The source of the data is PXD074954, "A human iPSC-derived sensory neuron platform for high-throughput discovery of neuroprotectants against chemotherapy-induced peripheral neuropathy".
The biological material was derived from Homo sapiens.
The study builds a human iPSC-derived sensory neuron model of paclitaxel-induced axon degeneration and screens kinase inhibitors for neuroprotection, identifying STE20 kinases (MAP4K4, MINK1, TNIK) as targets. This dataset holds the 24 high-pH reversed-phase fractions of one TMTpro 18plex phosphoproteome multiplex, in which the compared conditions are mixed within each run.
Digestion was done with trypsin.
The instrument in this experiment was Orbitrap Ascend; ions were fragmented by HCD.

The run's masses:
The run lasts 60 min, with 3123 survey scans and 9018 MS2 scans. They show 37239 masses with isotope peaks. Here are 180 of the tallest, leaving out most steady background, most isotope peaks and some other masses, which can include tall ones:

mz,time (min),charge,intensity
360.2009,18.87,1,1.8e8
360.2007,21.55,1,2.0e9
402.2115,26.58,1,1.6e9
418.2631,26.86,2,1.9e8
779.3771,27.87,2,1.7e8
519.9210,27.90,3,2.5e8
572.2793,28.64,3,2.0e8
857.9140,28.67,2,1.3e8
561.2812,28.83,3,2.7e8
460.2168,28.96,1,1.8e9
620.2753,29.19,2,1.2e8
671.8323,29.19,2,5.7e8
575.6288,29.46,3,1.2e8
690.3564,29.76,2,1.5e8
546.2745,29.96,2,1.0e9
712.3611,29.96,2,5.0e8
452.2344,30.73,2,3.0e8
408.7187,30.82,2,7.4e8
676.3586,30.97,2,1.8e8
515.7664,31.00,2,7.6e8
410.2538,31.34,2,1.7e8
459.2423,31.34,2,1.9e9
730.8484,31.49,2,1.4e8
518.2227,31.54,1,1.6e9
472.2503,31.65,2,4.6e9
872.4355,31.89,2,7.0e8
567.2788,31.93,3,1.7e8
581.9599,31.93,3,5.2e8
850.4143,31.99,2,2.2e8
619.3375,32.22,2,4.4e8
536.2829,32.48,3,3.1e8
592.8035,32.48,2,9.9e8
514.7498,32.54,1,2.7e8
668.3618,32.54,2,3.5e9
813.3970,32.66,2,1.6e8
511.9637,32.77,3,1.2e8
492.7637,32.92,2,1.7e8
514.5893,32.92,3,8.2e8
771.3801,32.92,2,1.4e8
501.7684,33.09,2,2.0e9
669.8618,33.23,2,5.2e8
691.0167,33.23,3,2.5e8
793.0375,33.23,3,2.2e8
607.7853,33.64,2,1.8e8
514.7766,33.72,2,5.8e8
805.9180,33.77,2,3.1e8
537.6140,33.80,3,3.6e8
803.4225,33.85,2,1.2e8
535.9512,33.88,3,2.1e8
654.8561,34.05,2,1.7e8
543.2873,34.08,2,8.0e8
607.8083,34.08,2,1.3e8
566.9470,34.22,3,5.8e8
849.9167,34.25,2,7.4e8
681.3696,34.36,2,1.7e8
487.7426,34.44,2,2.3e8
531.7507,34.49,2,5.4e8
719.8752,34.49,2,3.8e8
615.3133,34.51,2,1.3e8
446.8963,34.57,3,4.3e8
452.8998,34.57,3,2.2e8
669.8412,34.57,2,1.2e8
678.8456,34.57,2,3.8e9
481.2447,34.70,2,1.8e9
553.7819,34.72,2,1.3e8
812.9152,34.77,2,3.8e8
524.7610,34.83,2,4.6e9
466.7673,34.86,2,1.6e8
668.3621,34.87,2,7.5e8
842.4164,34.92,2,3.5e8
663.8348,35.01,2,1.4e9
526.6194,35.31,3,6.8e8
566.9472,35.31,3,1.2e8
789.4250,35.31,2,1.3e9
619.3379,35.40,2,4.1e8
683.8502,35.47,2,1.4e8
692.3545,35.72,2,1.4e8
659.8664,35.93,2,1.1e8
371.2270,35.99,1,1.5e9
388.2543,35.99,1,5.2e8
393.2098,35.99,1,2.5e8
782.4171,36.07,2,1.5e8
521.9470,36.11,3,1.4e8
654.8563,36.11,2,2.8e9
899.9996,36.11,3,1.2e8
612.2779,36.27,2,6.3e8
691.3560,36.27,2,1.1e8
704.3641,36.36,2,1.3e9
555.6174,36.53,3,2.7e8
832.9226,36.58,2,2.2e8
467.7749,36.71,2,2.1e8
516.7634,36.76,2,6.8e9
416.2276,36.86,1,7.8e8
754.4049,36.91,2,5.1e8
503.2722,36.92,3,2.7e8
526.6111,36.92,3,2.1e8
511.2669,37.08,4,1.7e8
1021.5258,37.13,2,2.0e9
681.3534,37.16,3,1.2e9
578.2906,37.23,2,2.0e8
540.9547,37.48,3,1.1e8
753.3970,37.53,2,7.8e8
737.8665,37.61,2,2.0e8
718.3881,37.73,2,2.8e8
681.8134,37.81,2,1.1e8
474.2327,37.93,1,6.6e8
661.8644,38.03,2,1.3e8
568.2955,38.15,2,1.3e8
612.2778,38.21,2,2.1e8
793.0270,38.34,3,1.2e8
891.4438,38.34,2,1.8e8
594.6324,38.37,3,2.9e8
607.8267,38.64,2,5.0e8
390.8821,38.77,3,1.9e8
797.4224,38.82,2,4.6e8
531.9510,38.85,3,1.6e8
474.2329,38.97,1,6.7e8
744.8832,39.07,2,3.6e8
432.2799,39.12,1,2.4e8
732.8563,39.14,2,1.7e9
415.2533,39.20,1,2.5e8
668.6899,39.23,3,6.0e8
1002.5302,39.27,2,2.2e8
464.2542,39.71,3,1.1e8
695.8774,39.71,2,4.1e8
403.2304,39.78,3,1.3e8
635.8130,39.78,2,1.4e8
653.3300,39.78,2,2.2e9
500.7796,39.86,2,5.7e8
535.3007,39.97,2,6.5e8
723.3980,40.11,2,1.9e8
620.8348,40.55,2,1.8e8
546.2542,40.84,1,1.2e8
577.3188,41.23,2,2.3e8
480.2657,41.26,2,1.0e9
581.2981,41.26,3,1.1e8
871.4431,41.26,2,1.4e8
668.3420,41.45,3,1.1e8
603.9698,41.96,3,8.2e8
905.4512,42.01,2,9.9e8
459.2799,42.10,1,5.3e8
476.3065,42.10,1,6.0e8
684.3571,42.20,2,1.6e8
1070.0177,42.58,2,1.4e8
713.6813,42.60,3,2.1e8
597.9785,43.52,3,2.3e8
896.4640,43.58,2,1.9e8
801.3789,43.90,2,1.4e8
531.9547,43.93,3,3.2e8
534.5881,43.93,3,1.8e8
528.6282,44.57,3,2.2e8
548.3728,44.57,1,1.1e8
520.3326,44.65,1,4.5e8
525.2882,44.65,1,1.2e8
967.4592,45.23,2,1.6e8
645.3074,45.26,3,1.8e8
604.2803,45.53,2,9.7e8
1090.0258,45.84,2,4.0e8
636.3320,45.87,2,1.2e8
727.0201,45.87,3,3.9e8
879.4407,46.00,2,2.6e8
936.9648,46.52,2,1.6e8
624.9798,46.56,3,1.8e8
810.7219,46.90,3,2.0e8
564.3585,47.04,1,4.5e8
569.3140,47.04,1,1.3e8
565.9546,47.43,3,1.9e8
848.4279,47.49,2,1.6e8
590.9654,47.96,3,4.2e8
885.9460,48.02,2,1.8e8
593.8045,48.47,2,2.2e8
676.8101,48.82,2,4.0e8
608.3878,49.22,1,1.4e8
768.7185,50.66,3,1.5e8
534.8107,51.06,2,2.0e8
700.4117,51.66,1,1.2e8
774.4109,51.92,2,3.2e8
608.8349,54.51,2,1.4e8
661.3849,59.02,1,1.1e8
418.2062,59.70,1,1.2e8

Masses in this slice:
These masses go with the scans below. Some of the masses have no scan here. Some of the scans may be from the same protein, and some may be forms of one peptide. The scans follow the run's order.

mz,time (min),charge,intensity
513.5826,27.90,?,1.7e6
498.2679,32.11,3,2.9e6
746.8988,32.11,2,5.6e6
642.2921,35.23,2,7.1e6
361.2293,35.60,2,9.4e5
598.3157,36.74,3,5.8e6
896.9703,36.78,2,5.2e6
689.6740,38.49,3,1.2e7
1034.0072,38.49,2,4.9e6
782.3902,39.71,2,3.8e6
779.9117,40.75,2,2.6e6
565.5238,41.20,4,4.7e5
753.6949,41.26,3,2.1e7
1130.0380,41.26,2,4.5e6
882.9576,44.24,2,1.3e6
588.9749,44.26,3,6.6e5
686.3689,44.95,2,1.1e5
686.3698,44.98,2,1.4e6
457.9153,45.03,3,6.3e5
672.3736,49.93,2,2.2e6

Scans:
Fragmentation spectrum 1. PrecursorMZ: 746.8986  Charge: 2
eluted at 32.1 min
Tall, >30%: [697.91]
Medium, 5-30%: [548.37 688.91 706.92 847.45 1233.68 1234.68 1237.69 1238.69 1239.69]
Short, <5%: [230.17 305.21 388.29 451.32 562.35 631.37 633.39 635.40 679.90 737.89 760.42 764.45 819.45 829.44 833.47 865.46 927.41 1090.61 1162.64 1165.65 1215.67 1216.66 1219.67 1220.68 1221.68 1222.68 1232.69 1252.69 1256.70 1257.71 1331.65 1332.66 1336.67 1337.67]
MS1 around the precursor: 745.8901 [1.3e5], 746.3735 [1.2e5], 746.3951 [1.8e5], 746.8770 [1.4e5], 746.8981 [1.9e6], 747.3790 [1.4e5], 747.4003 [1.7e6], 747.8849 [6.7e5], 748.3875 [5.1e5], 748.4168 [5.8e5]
Matches:
- (+42.01)-SK(+304.21)S(+79.97)ESPK(+304.21)	almost certain
Protein: Heterogeneous nuclear ribonucleoprotein A1 (HNRNPA1, P09651) (or a close relative)
Peak identities: intact tag = 305.21 | y1+ = 451.32 | y2+ = 548.37 | b2+ = 562.35 | b3-H3PO4+ = 631.37 | y6-H3PO4++ = 633.39 | y3+ = 635.40 | precursor-H3PO4++ = 697.91 | precursor-H2O++ = 737.89 | b4-H3PO4+ = 760.42 | y4+ = 764.45 | y5-H3PO4+ = 833.47 | b5-H3PO4+ = 847.45 | b5-H2O+ = 927.41

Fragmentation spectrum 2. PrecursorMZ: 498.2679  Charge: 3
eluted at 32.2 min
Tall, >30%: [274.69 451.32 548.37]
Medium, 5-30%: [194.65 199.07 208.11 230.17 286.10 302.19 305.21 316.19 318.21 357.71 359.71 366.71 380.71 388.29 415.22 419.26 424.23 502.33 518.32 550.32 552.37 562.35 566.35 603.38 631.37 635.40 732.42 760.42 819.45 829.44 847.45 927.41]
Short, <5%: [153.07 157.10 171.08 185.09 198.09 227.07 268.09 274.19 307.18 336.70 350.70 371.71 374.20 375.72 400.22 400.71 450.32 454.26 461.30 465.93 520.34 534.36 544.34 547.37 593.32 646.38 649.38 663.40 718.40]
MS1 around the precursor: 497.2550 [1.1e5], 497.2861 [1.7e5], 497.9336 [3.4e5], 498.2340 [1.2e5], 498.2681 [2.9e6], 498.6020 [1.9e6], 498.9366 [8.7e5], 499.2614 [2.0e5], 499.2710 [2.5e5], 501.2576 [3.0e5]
Same neutral mass as scan 1, in a different charge state and at about the same time. The peaks in common include scan 1's b2+, y1+, y2+ and y3+.
Matches:
- (+42.01)-SK(+304.21)S(+79.97)ESPK(+304.21)	highly likely
Protein: Heterogeneous nuclear ribonucleoprotein A1 (HNRNPA1, P09651) (or a close relative)
Peak identities: internal SP-CO = 157.10 | internal SP = 185.09 | y2++ = 274.69 | intact tag = 305.21 | b3-H3PO4++ = 316.19 | y3++ = 318.21 | b4-H3PO4++ = 380.71 | b5-H3PO4++ = 424.23 | y1+ = 451.32 | a2+ = 534.36 | b2-H2O+ = 544.34 | y2+ = 548.37 | b2+ = 562.35 | b3-H3PO4+ = 631.37 | y3+ = 635.40 | b4-H3PO4+ = 760.42 | b5-H3PO4+ = 847.45 | b5-H2O+ = 927.41

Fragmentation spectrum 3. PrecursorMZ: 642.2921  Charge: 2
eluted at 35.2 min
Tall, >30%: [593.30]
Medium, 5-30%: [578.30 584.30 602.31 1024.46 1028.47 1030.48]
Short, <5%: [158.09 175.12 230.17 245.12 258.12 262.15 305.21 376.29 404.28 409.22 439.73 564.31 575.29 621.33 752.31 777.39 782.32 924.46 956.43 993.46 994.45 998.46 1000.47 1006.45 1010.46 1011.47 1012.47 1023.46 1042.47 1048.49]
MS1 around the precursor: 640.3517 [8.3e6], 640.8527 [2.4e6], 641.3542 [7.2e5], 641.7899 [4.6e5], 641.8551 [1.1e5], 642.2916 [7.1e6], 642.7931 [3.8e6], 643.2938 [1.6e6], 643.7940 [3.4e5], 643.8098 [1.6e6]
Matches:
- (+304.21)-VC(+57.02)GS(+79.97)SFSR	about even
- (+304.21)-VC(+57.02)GSS(+79.97)FSR	about even
The peaks do not settle the modification site.
Protein: Vasoactive intestinal polypeptide receptor 2 (VIPR2, P41587)
Peak identities for the leading candidate: y1-NH3+ = 158.09 | y1+ = 175.12 | y2-NH3+ = 245.12 | y2+ = 262.15 | intact tag = 305.21 | a1+ = 376.29 | b1+ = 404.28 | y3+ = 409.22 | b2+ = 564.31 | precursor-H3PO4++ = 593.30 | b3+ = 621.33 | b5-H3PO4+ = 777.39 | y7-H3PO4+ = 782.32 | b6-H3PO4+ = 924.46

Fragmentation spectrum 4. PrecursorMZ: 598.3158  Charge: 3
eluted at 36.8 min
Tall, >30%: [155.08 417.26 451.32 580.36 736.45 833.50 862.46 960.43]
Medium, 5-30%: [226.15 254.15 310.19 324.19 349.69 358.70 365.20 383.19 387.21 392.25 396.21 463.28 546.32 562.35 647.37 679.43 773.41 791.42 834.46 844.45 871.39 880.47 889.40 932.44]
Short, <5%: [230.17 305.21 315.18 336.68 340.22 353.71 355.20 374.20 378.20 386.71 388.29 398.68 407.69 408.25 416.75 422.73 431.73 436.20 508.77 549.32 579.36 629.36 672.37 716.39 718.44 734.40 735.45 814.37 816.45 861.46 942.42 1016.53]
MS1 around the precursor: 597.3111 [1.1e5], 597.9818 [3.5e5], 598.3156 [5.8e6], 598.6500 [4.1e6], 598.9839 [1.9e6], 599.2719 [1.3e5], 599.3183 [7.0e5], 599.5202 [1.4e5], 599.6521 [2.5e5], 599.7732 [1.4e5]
Matches:
- (+304.21)-SAT(+79.97)TSGAPGVEK(+304.21)	highly likely
- (+304.21)-SATT(+79.97)SGAPGVEK(+304.21)	less likely
The peaks do not settle the modification site.
Protein: Ral GTPase-activating protein subunit alpha-2 (RALGAPA2, Q2PPJ7)
Peak identities for the leading candidate: internal PG = 155.08 | internal PGV = 254.15 | intact tag = 305.21 | y3++ = 340.22 | internal PGVE = 383.19 | b1+ = 392.25 | y5-H2O++ = 408.25 | y5++ = 417.26 | y1+ = 451.32 | b2+ = 463.28 | b3-H3PO4+ = 546.32 | y2-H2O+ = 562.35 | y2+ = 580.36 | b4-H3PO4+ = 647.37 | y3+ = 679.43 | y4-H2O+ = 718.44 | b5-H3PO4+ = 734.40 | y4+ = 736.45 | b6-H3PO4+ = 791.42 | b5-H2O+ = 814.37 | y5+ = 833.50 | b7-H3PO4+ = 862.46 | b6-H2O+ = 871.39 | b6+ = 889.40 | a7+ = 932.44 | b7-H2O+ = 942.42 | b7+ = 960.43 | b9-H3PO4+ = 1016.53

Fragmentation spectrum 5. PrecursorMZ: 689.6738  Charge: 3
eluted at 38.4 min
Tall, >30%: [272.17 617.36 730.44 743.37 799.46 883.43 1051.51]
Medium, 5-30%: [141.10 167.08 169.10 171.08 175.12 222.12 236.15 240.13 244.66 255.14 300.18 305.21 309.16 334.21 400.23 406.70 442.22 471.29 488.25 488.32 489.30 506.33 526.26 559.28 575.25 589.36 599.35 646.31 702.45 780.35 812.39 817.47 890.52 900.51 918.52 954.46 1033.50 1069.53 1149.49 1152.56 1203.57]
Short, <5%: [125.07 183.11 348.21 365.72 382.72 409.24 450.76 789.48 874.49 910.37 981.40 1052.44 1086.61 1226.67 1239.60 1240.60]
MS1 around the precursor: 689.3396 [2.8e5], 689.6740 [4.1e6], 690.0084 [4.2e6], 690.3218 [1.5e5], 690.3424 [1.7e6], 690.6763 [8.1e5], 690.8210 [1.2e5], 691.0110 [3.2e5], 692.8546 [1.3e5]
Matches:
- (+304.21)-PSQLSTPAAS(+79.97)PSASEPR	almost certain
Protein: F-box/WD repeat-containing protein 9 (FBXW9, Q5XUX1)
Peak identities: internal PA-CO = 141.10 | internal PA = 169.10 | y1+ = 175.12 | internal PAA = 240.13 | y2-NH3+ = 255.14 | y2+ = 272.17 | intact tag = 305.21 | y8-H3PO4++ = 406.70 | y9-H3PO4++ = 442.22 | b2-H2O+ = 471.29 | y4+ = 488.25 | b2+ = 489.30 | y11-H3PO4++ = 526.26 | y5+ = 559.28 | y11++ = 575.25 | a3+ = 589.36 | b3-H2O+ = 599.35 | b3+ = 617.36 | y6+ = 646.31 | a4+ = 702.45 | b4+ = 730.44 | y7+ = 743.37 | a5+ = 789.48 | b5-H2O+ = 799.46 | y8-H3PO4+ = 812.39 | b5+ = 817.47 | y9-H3PO4+ = 883.43 | a6+ = 890.52 | b6-H2O+ = 900.51 | y8+ = 910.37 | b6+ = 918.52 | y10-H3PO4+ = 954.46 | y9+ = 981.40 | y11-H3PO4+ = 1051.51 | y10+ = 1052.44 | b8+ = 1086.61 | y11+ = 1149.49 | y12-H3PO4+ = 1152.56 | b10-H3PO4+ = 1226.67 | y13-H3PO4+ = 1239.60 | y13-H3PO4+ isotope = 1240.60

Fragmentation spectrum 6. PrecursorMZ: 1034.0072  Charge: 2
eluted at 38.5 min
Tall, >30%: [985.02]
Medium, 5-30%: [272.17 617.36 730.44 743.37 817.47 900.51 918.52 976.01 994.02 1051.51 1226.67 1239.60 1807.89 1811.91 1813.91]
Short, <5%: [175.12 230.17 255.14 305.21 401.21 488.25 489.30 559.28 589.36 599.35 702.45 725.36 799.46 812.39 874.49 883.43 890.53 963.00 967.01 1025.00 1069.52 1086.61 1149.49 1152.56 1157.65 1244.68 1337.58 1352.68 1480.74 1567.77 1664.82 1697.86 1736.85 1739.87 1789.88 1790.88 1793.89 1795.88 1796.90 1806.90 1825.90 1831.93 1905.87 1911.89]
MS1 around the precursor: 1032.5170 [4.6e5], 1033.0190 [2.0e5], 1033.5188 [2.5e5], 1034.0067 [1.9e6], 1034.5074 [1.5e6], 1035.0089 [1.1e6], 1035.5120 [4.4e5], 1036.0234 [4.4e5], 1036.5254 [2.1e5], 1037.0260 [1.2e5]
Same neutral mass as scan 5, in a different charge state and at about the same time. The peaks in common include that scan's b6+, b8+, y1+, y2+, y4+, y5+, y7+ and y11+.
Matches:
- (+304.21)-PSQLSTPAAS(+79.97)PSASEPR	highly likely
- (+304.21)-PSQLSTPAASPS(+79.97)ASEPR	less likely
The peaks do not settle the modification site.
Protein: F-box/WD repeat-containing protein 9 (FBXW9, Q5XUX1)
Peak identities for the leading candidate: y1+ = 175.12 | y2-NH3+ = 255.14 | y2+ = 272.17 | intact tag = 305.21 | y3+ = 401.21 | y4+ = 488.25 | b2+ = 489.30 | y5+ = 559.28 | a3+ = 589.36 | b3-H2O+ = 599.35 | b3+ = 617.36 | a4+ = 702.45 | y7-H2O+ = 725.36 | b4+ = 730.44 | y7+ = 743.37 | b5-H2O+ = 799.46 | y8-H3PO4+ = 812.39 | b5+ = 817.47 | y9-H3PO4+ = 883.43 | a6+ = 890.53 | b6-H2O+ = 900.51 | b6+ = 918.52 | precursor-H3PO4++ = 985.02 | precursor-H2O++ = 1025.00 | y11-H3PO4+ = 1051.51 | b8+ = 1086.61 | y11+ = 1149.49 | y12-H3PO4+ = 1152.56 | b9+ = 1157.65 | b10-H3PO4+ = 1226.67 | y13-H3PO4+ = 1239.60 | y13+ = 1337.58 | y14-H3PO4+ = 1352.68 | y15-H3PO4+ = 1480.74 | y16-H3PO4+ = 1567.77 | b15-H3PO4+ = 1697.86

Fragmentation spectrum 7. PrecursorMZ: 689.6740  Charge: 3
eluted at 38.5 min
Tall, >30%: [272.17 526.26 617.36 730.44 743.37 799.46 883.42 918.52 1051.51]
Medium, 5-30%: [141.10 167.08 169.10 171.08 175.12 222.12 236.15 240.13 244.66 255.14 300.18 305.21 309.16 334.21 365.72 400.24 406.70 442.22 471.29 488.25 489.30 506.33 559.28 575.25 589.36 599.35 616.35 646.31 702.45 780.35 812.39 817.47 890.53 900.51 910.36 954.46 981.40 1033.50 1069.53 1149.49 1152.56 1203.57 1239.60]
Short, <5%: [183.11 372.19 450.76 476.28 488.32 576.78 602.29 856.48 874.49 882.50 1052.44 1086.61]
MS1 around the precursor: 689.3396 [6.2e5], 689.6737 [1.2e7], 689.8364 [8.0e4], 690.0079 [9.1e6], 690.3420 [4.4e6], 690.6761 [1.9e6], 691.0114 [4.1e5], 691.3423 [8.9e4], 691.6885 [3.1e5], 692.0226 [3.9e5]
Same neutral mass as scan 6, at another charge and at about the same time. The peaks in common include that scan's b6+, b8+, y1+, y2+, y4+, y5+, y7+ and y11+.
Matches:
- (+304.21)-PSQLSTPAAS(+79.97)PSASEPR	almost certain
Protein: F-box/WD repeat-containing protein 9 (FBXW9, Q5XUX1)
Peak identities: internal PA-CO = 141.10 | internal PA = 169.10 | y1+ = 175.12 | internal PAA = 240.13 | y2-NH3+ = 255.14 | y2+ = 272.17 | intact tag = 305.21 | y7++ = 372.19 | y8-H3PO4++ = 406.70 | y9-H3PO4++ = 442.22 | b2-H2O+ = 471.29 | y4+ = 488.25 | b2+ = 489.30 | y11-H3PO4++ = 526.26 | y5+ = 559.28 | y11++ = 575.25 | y12-H3PO4++ = 576.78 | a3+ = 589.36 | b3-H2O+ = 599.35 | b3+ = 617.36 | y6+ = 646.31 | a4+ = 702.45 | b4+ = 730.44 | y7+ = 743.37 | b5-H2O+ = 799.46 | y8-H3PO4+ = 812.39 | b5+ = 817.47 | y9-H3PO4+ = 883.42 | a6+ = 890.53 | b6-H2O+ = 900.51 | y8+ = 910.36 | b6+ = 918.52 | y10-H3PO4+ = 954.46 | y9+ = 981.40 | y11-H3PO4+ = 1051.51 | y10+ = 1052.44 | b8+ = 1086.61 | y11+ = 1149.49 | y12-H3PO4+ = 1152.56 | y13-H3PO4+ = 1239.60

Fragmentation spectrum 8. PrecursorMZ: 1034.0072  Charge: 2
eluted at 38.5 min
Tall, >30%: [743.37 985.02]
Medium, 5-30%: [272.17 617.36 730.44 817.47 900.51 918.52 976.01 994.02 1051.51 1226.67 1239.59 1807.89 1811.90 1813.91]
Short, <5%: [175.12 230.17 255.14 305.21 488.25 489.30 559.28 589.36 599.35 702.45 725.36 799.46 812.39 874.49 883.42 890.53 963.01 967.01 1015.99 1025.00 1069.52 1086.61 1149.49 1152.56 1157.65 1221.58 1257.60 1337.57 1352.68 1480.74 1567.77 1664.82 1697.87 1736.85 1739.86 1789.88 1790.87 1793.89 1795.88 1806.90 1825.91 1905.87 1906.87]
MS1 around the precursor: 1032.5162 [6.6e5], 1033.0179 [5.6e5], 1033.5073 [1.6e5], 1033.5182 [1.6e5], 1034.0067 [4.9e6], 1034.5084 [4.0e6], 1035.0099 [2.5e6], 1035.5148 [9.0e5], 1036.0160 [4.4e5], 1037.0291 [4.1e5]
The same precursor as scan 6 and at about the same time. Recurring here: that scan's b9+, y1+, y2+, y4+, y5+, y7+, y11+ and y13+.
Matches:
- (+304.21)-PSQLSTPAAS(+79.97)PSASEPR	almost certain
Protein: F-box/WD repeat-containing protein 9 (FBXW9, Q5XUX1)
Peak identities: y1+ = 175.12 | y2-NH3+ = 255.14 | y2+ = 272.17 | intact tag = 305.21 | y4+ = 488.25 | b2+ = 489.30 | y5+ = 559.28 | a3+ = 589.36 | b3-H2O+ = 599.35 | b3+ = 617.36 | a4+ = 702.45 | y7-H2O+ = 725.36 | b4+ = 730.44 | y7+ = 743.37 | b5-H2O+ = 799.46 | y8-H3PO4+ = 812.39 | b5+ = 817.47 | y9-H3PO4+ = 883.42 | a6+ = 890.53 | b6-H2O+ = 900.51 | b6+ = 918.52 | precursor-H3PO4++ = 985.02 | precursor-H2O++ = 1025.00 | y11-H3PO4+ = 1051.51 | b8+ = 1086.61 | y11+ = 1149.49 | y12-H3PO4+ = 1152.56 | b9+ = 1157.65 | b10-H3PO4+ = 1226.67 | y13-H3PO4+ = 1239.59 | y13+ = 1337.57 | y14-H3PO4+ = 1352.68 | y15-H3PO4+ = 1480.74 | y16-H3PO4+ = 1567.77 | b15-H3PO4+ = 1697.87

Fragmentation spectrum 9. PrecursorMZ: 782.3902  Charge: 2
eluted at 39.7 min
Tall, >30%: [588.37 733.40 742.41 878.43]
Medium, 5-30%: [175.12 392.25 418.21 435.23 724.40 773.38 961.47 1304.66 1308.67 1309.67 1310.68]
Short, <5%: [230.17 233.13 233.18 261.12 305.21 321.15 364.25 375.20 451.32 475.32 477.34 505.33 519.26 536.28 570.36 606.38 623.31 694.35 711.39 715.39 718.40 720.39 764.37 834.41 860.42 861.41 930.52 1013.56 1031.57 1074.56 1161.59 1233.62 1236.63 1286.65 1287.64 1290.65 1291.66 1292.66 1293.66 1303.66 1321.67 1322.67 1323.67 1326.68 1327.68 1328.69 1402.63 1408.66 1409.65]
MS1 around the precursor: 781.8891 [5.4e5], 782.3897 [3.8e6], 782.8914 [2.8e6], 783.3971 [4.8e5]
Matches:
- (+304.21)-SLT(+79.97)PSASTPYR	almost certain
Protein: Ninein (NIN, Q8N4C6)
Peak identities: y1+ = 175.12 | internal PY-CO = 233.13 | internal PY = 261.12 | intact tag = 305.21 | y2-NH3+ = 321.15 | a1+ = 364.25 | b1+ = 392.25 | y3-NH3+ = 418.21 | y3+ = 435.23 | a2+ = 477.34 | b2+ = 505.33 | y4-NH3+ = 519.26 | y4+ = 536.28 | b3-H3PO4+ = 588.37 | y5+ = 623.31 | y6+ = 694.35 | precursor-H3PO4++ = 733.40 | precursor-H2O++ = 773.38 | y8-H2O+ = 860.42 | y8-NH3+ = 861.41 | y8+ = 878.43 | b7-H3PO4+ = 930.52 | y9-H3PO4+ = 961.47 | b8-H3PO4+ = 1031.57 | y10-H3PO4+ = 1074.56

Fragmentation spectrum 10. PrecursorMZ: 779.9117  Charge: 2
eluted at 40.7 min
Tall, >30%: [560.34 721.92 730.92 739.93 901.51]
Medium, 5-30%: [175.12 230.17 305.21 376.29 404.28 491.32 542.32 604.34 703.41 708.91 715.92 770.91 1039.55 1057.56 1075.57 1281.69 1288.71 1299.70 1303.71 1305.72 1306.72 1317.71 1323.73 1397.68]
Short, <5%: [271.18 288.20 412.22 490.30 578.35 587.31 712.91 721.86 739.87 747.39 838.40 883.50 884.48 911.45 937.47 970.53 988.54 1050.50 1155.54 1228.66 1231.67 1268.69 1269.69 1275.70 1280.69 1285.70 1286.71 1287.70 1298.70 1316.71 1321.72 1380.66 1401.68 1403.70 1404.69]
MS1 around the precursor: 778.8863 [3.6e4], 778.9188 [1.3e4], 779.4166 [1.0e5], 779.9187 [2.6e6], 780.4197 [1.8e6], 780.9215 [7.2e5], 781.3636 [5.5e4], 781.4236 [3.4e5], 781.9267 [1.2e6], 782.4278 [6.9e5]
Matches:
- (+304.21)-VSS(+79.97)PTVNTTLR	almost certain
Protein: Kinesin light chain 4 (KLC4, Q9NSK0)
Peak identities: y1+ = 175.12 | y2-NH3+ = 271.18 | y2+ = 288.20 | intact tag = 305.21 | a1+ = 376.29 | b1+ = 404.28 | internal PTVN = 412.22 | y4+ = 490.30 | b2+ = 491.32 | b3-H3PO4+ = 560.34 | y5-NH3+ = 587.31 | y5+ = 604.34 | y6+ = 703.41 | precursor-H3PO4++ = 730.92 | precursor-H2O++ = 770.91 | b5-H2O+ = 838.40 | y8-H2O+ = 883.50 | y8-NH3+ = 884.48 | y8+ = 901.51 | b6-H2O+ = 937.47 | y9-H3PO4+ = 970.53 | y9-H2O+ = 1050.50 | y10-H3PO4+ = 1057.56 | y10+ = 1155.54

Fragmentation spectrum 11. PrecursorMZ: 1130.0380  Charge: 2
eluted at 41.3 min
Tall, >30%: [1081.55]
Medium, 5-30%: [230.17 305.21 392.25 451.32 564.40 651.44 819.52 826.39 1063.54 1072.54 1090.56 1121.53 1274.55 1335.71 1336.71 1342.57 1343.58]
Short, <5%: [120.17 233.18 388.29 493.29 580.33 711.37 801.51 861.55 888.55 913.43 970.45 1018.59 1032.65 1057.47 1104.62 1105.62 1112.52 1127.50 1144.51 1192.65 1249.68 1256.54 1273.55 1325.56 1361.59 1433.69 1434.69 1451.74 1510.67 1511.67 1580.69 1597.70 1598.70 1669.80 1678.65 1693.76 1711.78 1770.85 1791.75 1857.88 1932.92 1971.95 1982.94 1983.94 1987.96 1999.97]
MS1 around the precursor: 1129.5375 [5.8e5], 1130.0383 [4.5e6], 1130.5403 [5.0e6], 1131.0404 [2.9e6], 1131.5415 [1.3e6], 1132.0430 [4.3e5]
Matches:
- (+304.21)-STSMDSGSSES(+79.97)PASLK(+304.21)	almost certain
Protein: Intersectin-1 (ITSN1, Q15811)
Peak identities: intact tag = 305.21 | b1+ = 392.25 | y1+ = 451.32 | b2+ = 493.29 | y2+ = 564.40 | b3+ = 580.33 | y3+ = 651.44 | b4+ = 711.37 | y5-H2O+ = 801.51 | y5+ = 819.52 | b5+ = 826.39 | y6-H3PO4+ = 888.55 | b6+ = 913.43 | b7+ = 970.45 | b8+ = 1057.47 | y8-H3PO4+ = 1104.62 | y8-H3PO4+ isotope = 1105.62 | precursor-NH3++ = 1121.53 | b9+ = 1144.51 | b10+ = 1273.55 | b10+ isotope = 1274.55 | y11-H3PO4+ = 1335.71 | y11-H3PO4+ isotope = 1336.71 | b11-H3PO4+ = 1342.57 | b11-H3PO4+ isotope = 1343.58 | b13-H3PO4+ = 1510.67 | b14-H3PO4+ = 1597.70

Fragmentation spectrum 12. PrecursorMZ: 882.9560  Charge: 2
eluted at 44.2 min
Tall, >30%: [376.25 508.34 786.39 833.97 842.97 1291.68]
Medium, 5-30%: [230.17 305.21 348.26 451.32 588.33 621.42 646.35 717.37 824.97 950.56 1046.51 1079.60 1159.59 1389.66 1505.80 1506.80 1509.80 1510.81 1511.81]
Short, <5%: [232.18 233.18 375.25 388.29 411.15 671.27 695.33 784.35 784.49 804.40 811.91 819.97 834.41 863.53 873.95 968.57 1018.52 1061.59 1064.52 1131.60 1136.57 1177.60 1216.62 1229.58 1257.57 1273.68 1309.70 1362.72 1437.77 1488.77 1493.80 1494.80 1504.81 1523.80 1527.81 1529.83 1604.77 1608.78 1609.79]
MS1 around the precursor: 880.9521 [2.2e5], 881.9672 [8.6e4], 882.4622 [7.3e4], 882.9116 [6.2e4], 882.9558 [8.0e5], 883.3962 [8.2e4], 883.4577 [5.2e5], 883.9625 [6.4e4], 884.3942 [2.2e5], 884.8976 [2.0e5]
Matches:
- (+304.21)-APDES(+79.97)PYIGK(+304.21)	almost certain
Protein: Centriolin (CNTRL, Q7Z7A1)
Peak identities: intact tag = 305.21 | a1+ = 348.26 | b1+ = 376.25 | y1+ = 451.32 | y2+ = 508.34 | b3+ = 588.33 | y3+ = 621.42 | y9-H3PO4++ = 646.35 | y9++ = 695.33 | b4+ = 717.37 | y4+ = 784.49 | b5-H3PO4+ = 786.39 | precursor-H3PO4++ = 833.97 | precursor-H2O++ = 873.95 | y6-H3PO4+ = 950.56 | b7-H3PO4+ = 1046.51 | y7-H3PO4+ = 1079.60 | b8-H3PO4+ = 1159.59 | b9-H3PO4+ = 1216.62 | a8+ = 1229.58 | b8+ = 1257.57 | y9-H3PO4+ = 1291.68 | y9+ = 1389.66

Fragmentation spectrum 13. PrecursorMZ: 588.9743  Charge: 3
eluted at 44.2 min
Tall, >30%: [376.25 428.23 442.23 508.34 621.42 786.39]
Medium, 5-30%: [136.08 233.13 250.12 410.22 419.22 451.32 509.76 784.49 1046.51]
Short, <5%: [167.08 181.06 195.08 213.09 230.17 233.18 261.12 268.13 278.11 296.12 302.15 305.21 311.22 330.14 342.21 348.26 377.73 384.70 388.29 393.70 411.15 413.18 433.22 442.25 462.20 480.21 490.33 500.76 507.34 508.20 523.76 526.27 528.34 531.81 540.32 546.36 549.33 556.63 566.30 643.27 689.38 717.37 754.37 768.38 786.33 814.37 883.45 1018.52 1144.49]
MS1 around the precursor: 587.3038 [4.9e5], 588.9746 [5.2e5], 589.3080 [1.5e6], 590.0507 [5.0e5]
The same neutral mass as scan 12, at another charge and at about the same time. Recurring here: that scan's b1+, b4+, y1+, y2+, y3+ and y4+.
Matches:
- (+304.21)-APDES(+79.97)PYIGK(+304.21)	almost certain
Protein: Centriolin (CNTRL, Q7Z7A1)
Peak identities: imm(Y) = 136.08 | internal PD = 213.09 | internal PY-CO = 233.13 | internal PY = 261.12 | intact tag = 305.21 | y3++ = 311.22 | a1+ = 348.26 | b1+ = 376.25 | y1+ = 451.32 | y2-H2O+ = 490.33 | y2+ = 508.34 | y3+ = 621.42 | a4+ = 689.38 | b4+ = 717.37 | y4+ = 784.49 | b5-H3PO4+ = 786.39 | b6-H3PO4+ = 883.45 | b7-H3PO4+ = 1046.51 | b7+ = 1144.49

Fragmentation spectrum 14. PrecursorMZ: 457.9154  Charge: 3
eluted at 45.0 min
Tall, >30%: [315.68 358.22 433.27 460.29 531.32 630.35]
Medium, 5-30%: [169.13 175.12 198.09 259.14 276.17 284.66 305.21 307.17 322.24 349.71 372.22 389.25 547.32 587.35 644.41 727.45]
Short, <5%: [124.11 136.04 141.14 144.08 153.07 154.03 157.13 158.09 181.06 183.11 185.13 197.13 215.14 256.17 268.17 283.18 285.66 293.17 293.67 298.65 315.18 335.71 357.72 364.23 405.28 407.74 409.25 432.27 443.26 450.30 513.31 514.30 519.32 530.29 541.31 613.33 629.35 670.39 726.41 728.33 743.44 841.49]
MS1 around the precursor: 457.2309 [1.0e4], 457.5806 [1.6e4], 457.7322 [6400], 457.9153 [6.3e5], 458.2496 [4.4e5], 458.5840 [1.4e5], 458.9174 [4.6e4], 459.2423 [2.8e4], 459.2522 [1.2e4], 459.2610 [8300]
Matches:
- (+304.21)-QNT(+79.97)LAALTR	almost certain
Protein: Adenylate cyclase type 8 (ADCY8, P40145)
Peak identities: internal LA-CO = 157.13 | y1-NH3+ = 158.09 | y1+ = 175.12 | internal LA = 185.13 | internal LT-H2O = 197.13 | internal LT = 215.14 | internal LAA = 256.17 | y2-NH3+ = 259.14 | y2+ = 276.17 | intact tag = 305.21 | y7-H3PO4++ = 364.23 | y3-NH3+ = 372.22 | y3+ = 389.25 | a1+ = 405.28 | b1+ = 433.27 | y4-NH3+ = 443.26 | y4+ = 460.29 | y5-H2O+ = 513.31 | y5-NH3+ = 514.30 | a2+ = 519.32 | b2-NH3+ = 530.29 | y5+ = 531.32 | b2+ = 547.32 | b3-H3PO4+ = 630.35 | y6+ = 644.41 | y7-H3PO4+ = 727.45 | b3+ = 728.33 | b4-H3PO4+ = 743.44 | y8-H3PO4+ = 841.49

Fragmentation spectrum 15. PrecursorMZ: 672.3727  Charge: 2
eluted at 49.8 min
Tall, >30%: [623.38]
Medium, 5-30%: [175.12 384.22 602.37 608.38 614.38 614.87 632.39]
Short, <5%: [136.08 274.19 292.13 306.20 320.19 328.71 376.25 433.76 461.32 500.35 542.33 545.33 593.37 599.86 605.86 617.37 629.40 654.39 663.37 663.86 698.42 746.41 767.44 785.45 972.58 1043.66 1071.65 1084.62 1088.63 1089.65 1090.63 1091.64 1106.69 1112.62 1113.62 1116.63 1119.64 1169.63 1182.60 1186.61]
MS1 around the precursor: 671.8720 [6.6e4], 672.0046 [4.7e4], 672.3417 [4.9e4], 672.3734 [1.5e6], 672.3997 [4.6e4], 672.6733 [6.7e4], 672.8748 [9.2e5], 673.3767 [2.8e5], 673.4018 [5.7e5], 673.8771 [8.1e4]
Matches:
- (+304.21)-RSS(+79.97)ELLVR	more likely than not
- (+304.21)-RS(+79.97)SELLVR	less likely
The peaks do not settle the modification site.
Protein: Kinesin light chain 4 (KLC4, Q9NSK0)
Peak identities for the leading candidate: y1+ = 175.12 | y2+ = 274.19 | y5-H2O++ = 306.20 | b1+ = 461.32 | y4+ = 500.35 | b3-H3PO4+ = 617.37 | precursor-H3PO4++ = 623.38 | y5+ = 629.40 | precursor-H2O++ = 663.37 | precursor-NH3++ = 663.86 | y6-H3PO4+ = 698.42 | b4-H3PO4+ = 746.41 | y7-H3PO4+ = 785.45 | b6-H3PO4+ = 972.58 | b7-H3PO4+ = 1071.65 | b7+ = 1169.63

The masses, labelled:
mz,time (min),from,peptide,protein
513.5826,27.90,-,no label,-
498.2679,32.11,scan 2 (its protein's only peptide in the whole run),(+42.01)-SK(+304.21)S(+79.97)ESPK(+304.21),HNRNPA1 (or a close relative) (rests on one peptide)
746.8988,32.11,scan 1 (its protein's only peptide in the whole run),(+42.01)-SK(+304.21)S(+79.97)ESPK(+304.21),HNRNPA1 (or a close relative) (rests on one peptide)
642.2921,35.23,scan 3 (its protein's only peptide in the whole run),(+304.21)-VC(+57.02)GS(+79.97)SFSR (site uncertain),VIPR2 (rests on one peptide)
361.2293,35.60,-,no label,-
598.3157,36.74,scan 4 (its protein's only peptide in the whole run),(+304.21)-SAT(+79.97)TSGAPGVEK(+304.21) (site uncertain),RALGAPA2 (rests on one peptide)
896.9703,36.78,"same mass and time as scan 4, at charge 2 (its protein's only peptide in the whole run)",(+304.21)-SAT(+79.97)TSGAPGVEK(+304.21) (site uncertain),RALGAPA2 (rests on one peptide)
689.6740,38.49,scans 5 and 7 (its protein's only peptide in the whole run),(+304.21)-PSQLSTPAAS(+79.97)PSASEPR,FBXW9 (rests on one peptide)
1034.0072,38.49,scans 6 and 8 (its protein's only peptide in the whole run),(+304.21)-PSQLSTPAAS(+79.97)PSASEPR,FBXW9 (rests on one peptide)
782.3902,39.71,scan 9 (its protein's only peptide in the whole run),(+304.21)-SLT(+79.97)PSASTPYR,NIN (rests on one peptide)
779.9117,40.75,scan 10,(+304.21)-VSS(+79.97)PTVNTTLR,KLC4
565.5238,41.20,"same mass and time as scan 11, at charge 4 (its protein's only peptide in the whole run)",(+304.21)-STSMDSGSSES(+79.97)PASLK(+304.21),ITSN1 (rests on one peptide)
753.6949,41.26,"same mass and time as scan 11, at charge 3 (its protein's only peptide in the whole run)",(+304.21)-STSMDSGSSES(+79.97)PASLK(+304.21),ITSN1 (rests on one peptide)
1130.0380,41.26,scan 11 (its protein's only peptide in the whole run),(+304.21)-STSMDSGSSES(+79.97)PASLK(+304.21),ITSN1 (rests on one peptide)
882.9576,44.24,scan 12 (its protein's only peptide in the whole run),(+304.21)-APDES(+79.97)PYIGK(+304.21),CNTRL (rests on one peptide)
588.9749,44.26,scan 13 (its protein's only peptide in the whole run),(+304.21)-APDES(+79.97)PYIGK(+304.21),CNTRL (rests on one peptide)
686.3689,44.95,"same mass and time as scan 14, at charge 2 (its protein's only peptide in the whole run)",(+304.21)-QNT(+79.97)LAALTR,ADCY8 (rests on one peptide)
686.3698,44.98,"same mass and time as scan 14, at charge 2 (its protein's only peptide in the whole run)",(+304.21)-QNT(+79.97)LAALTR,ADCY8 (rests on one peptide)
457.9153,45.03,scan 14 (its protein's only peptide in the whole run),(+304.21)-QNT(+79.97)LAALTR,ADCY8 (rests on one peptide)
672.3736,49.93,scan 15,(+304.21)-RSS(+79.97)ELLVR (site uncertain),KLC4

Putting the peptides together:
- Scans 10 and 15: 2 peptides of Kinesin light chain 4 (KLC4, Q9NSK0). These scans cover residues 458-468 and 564-571 of its 619 residues.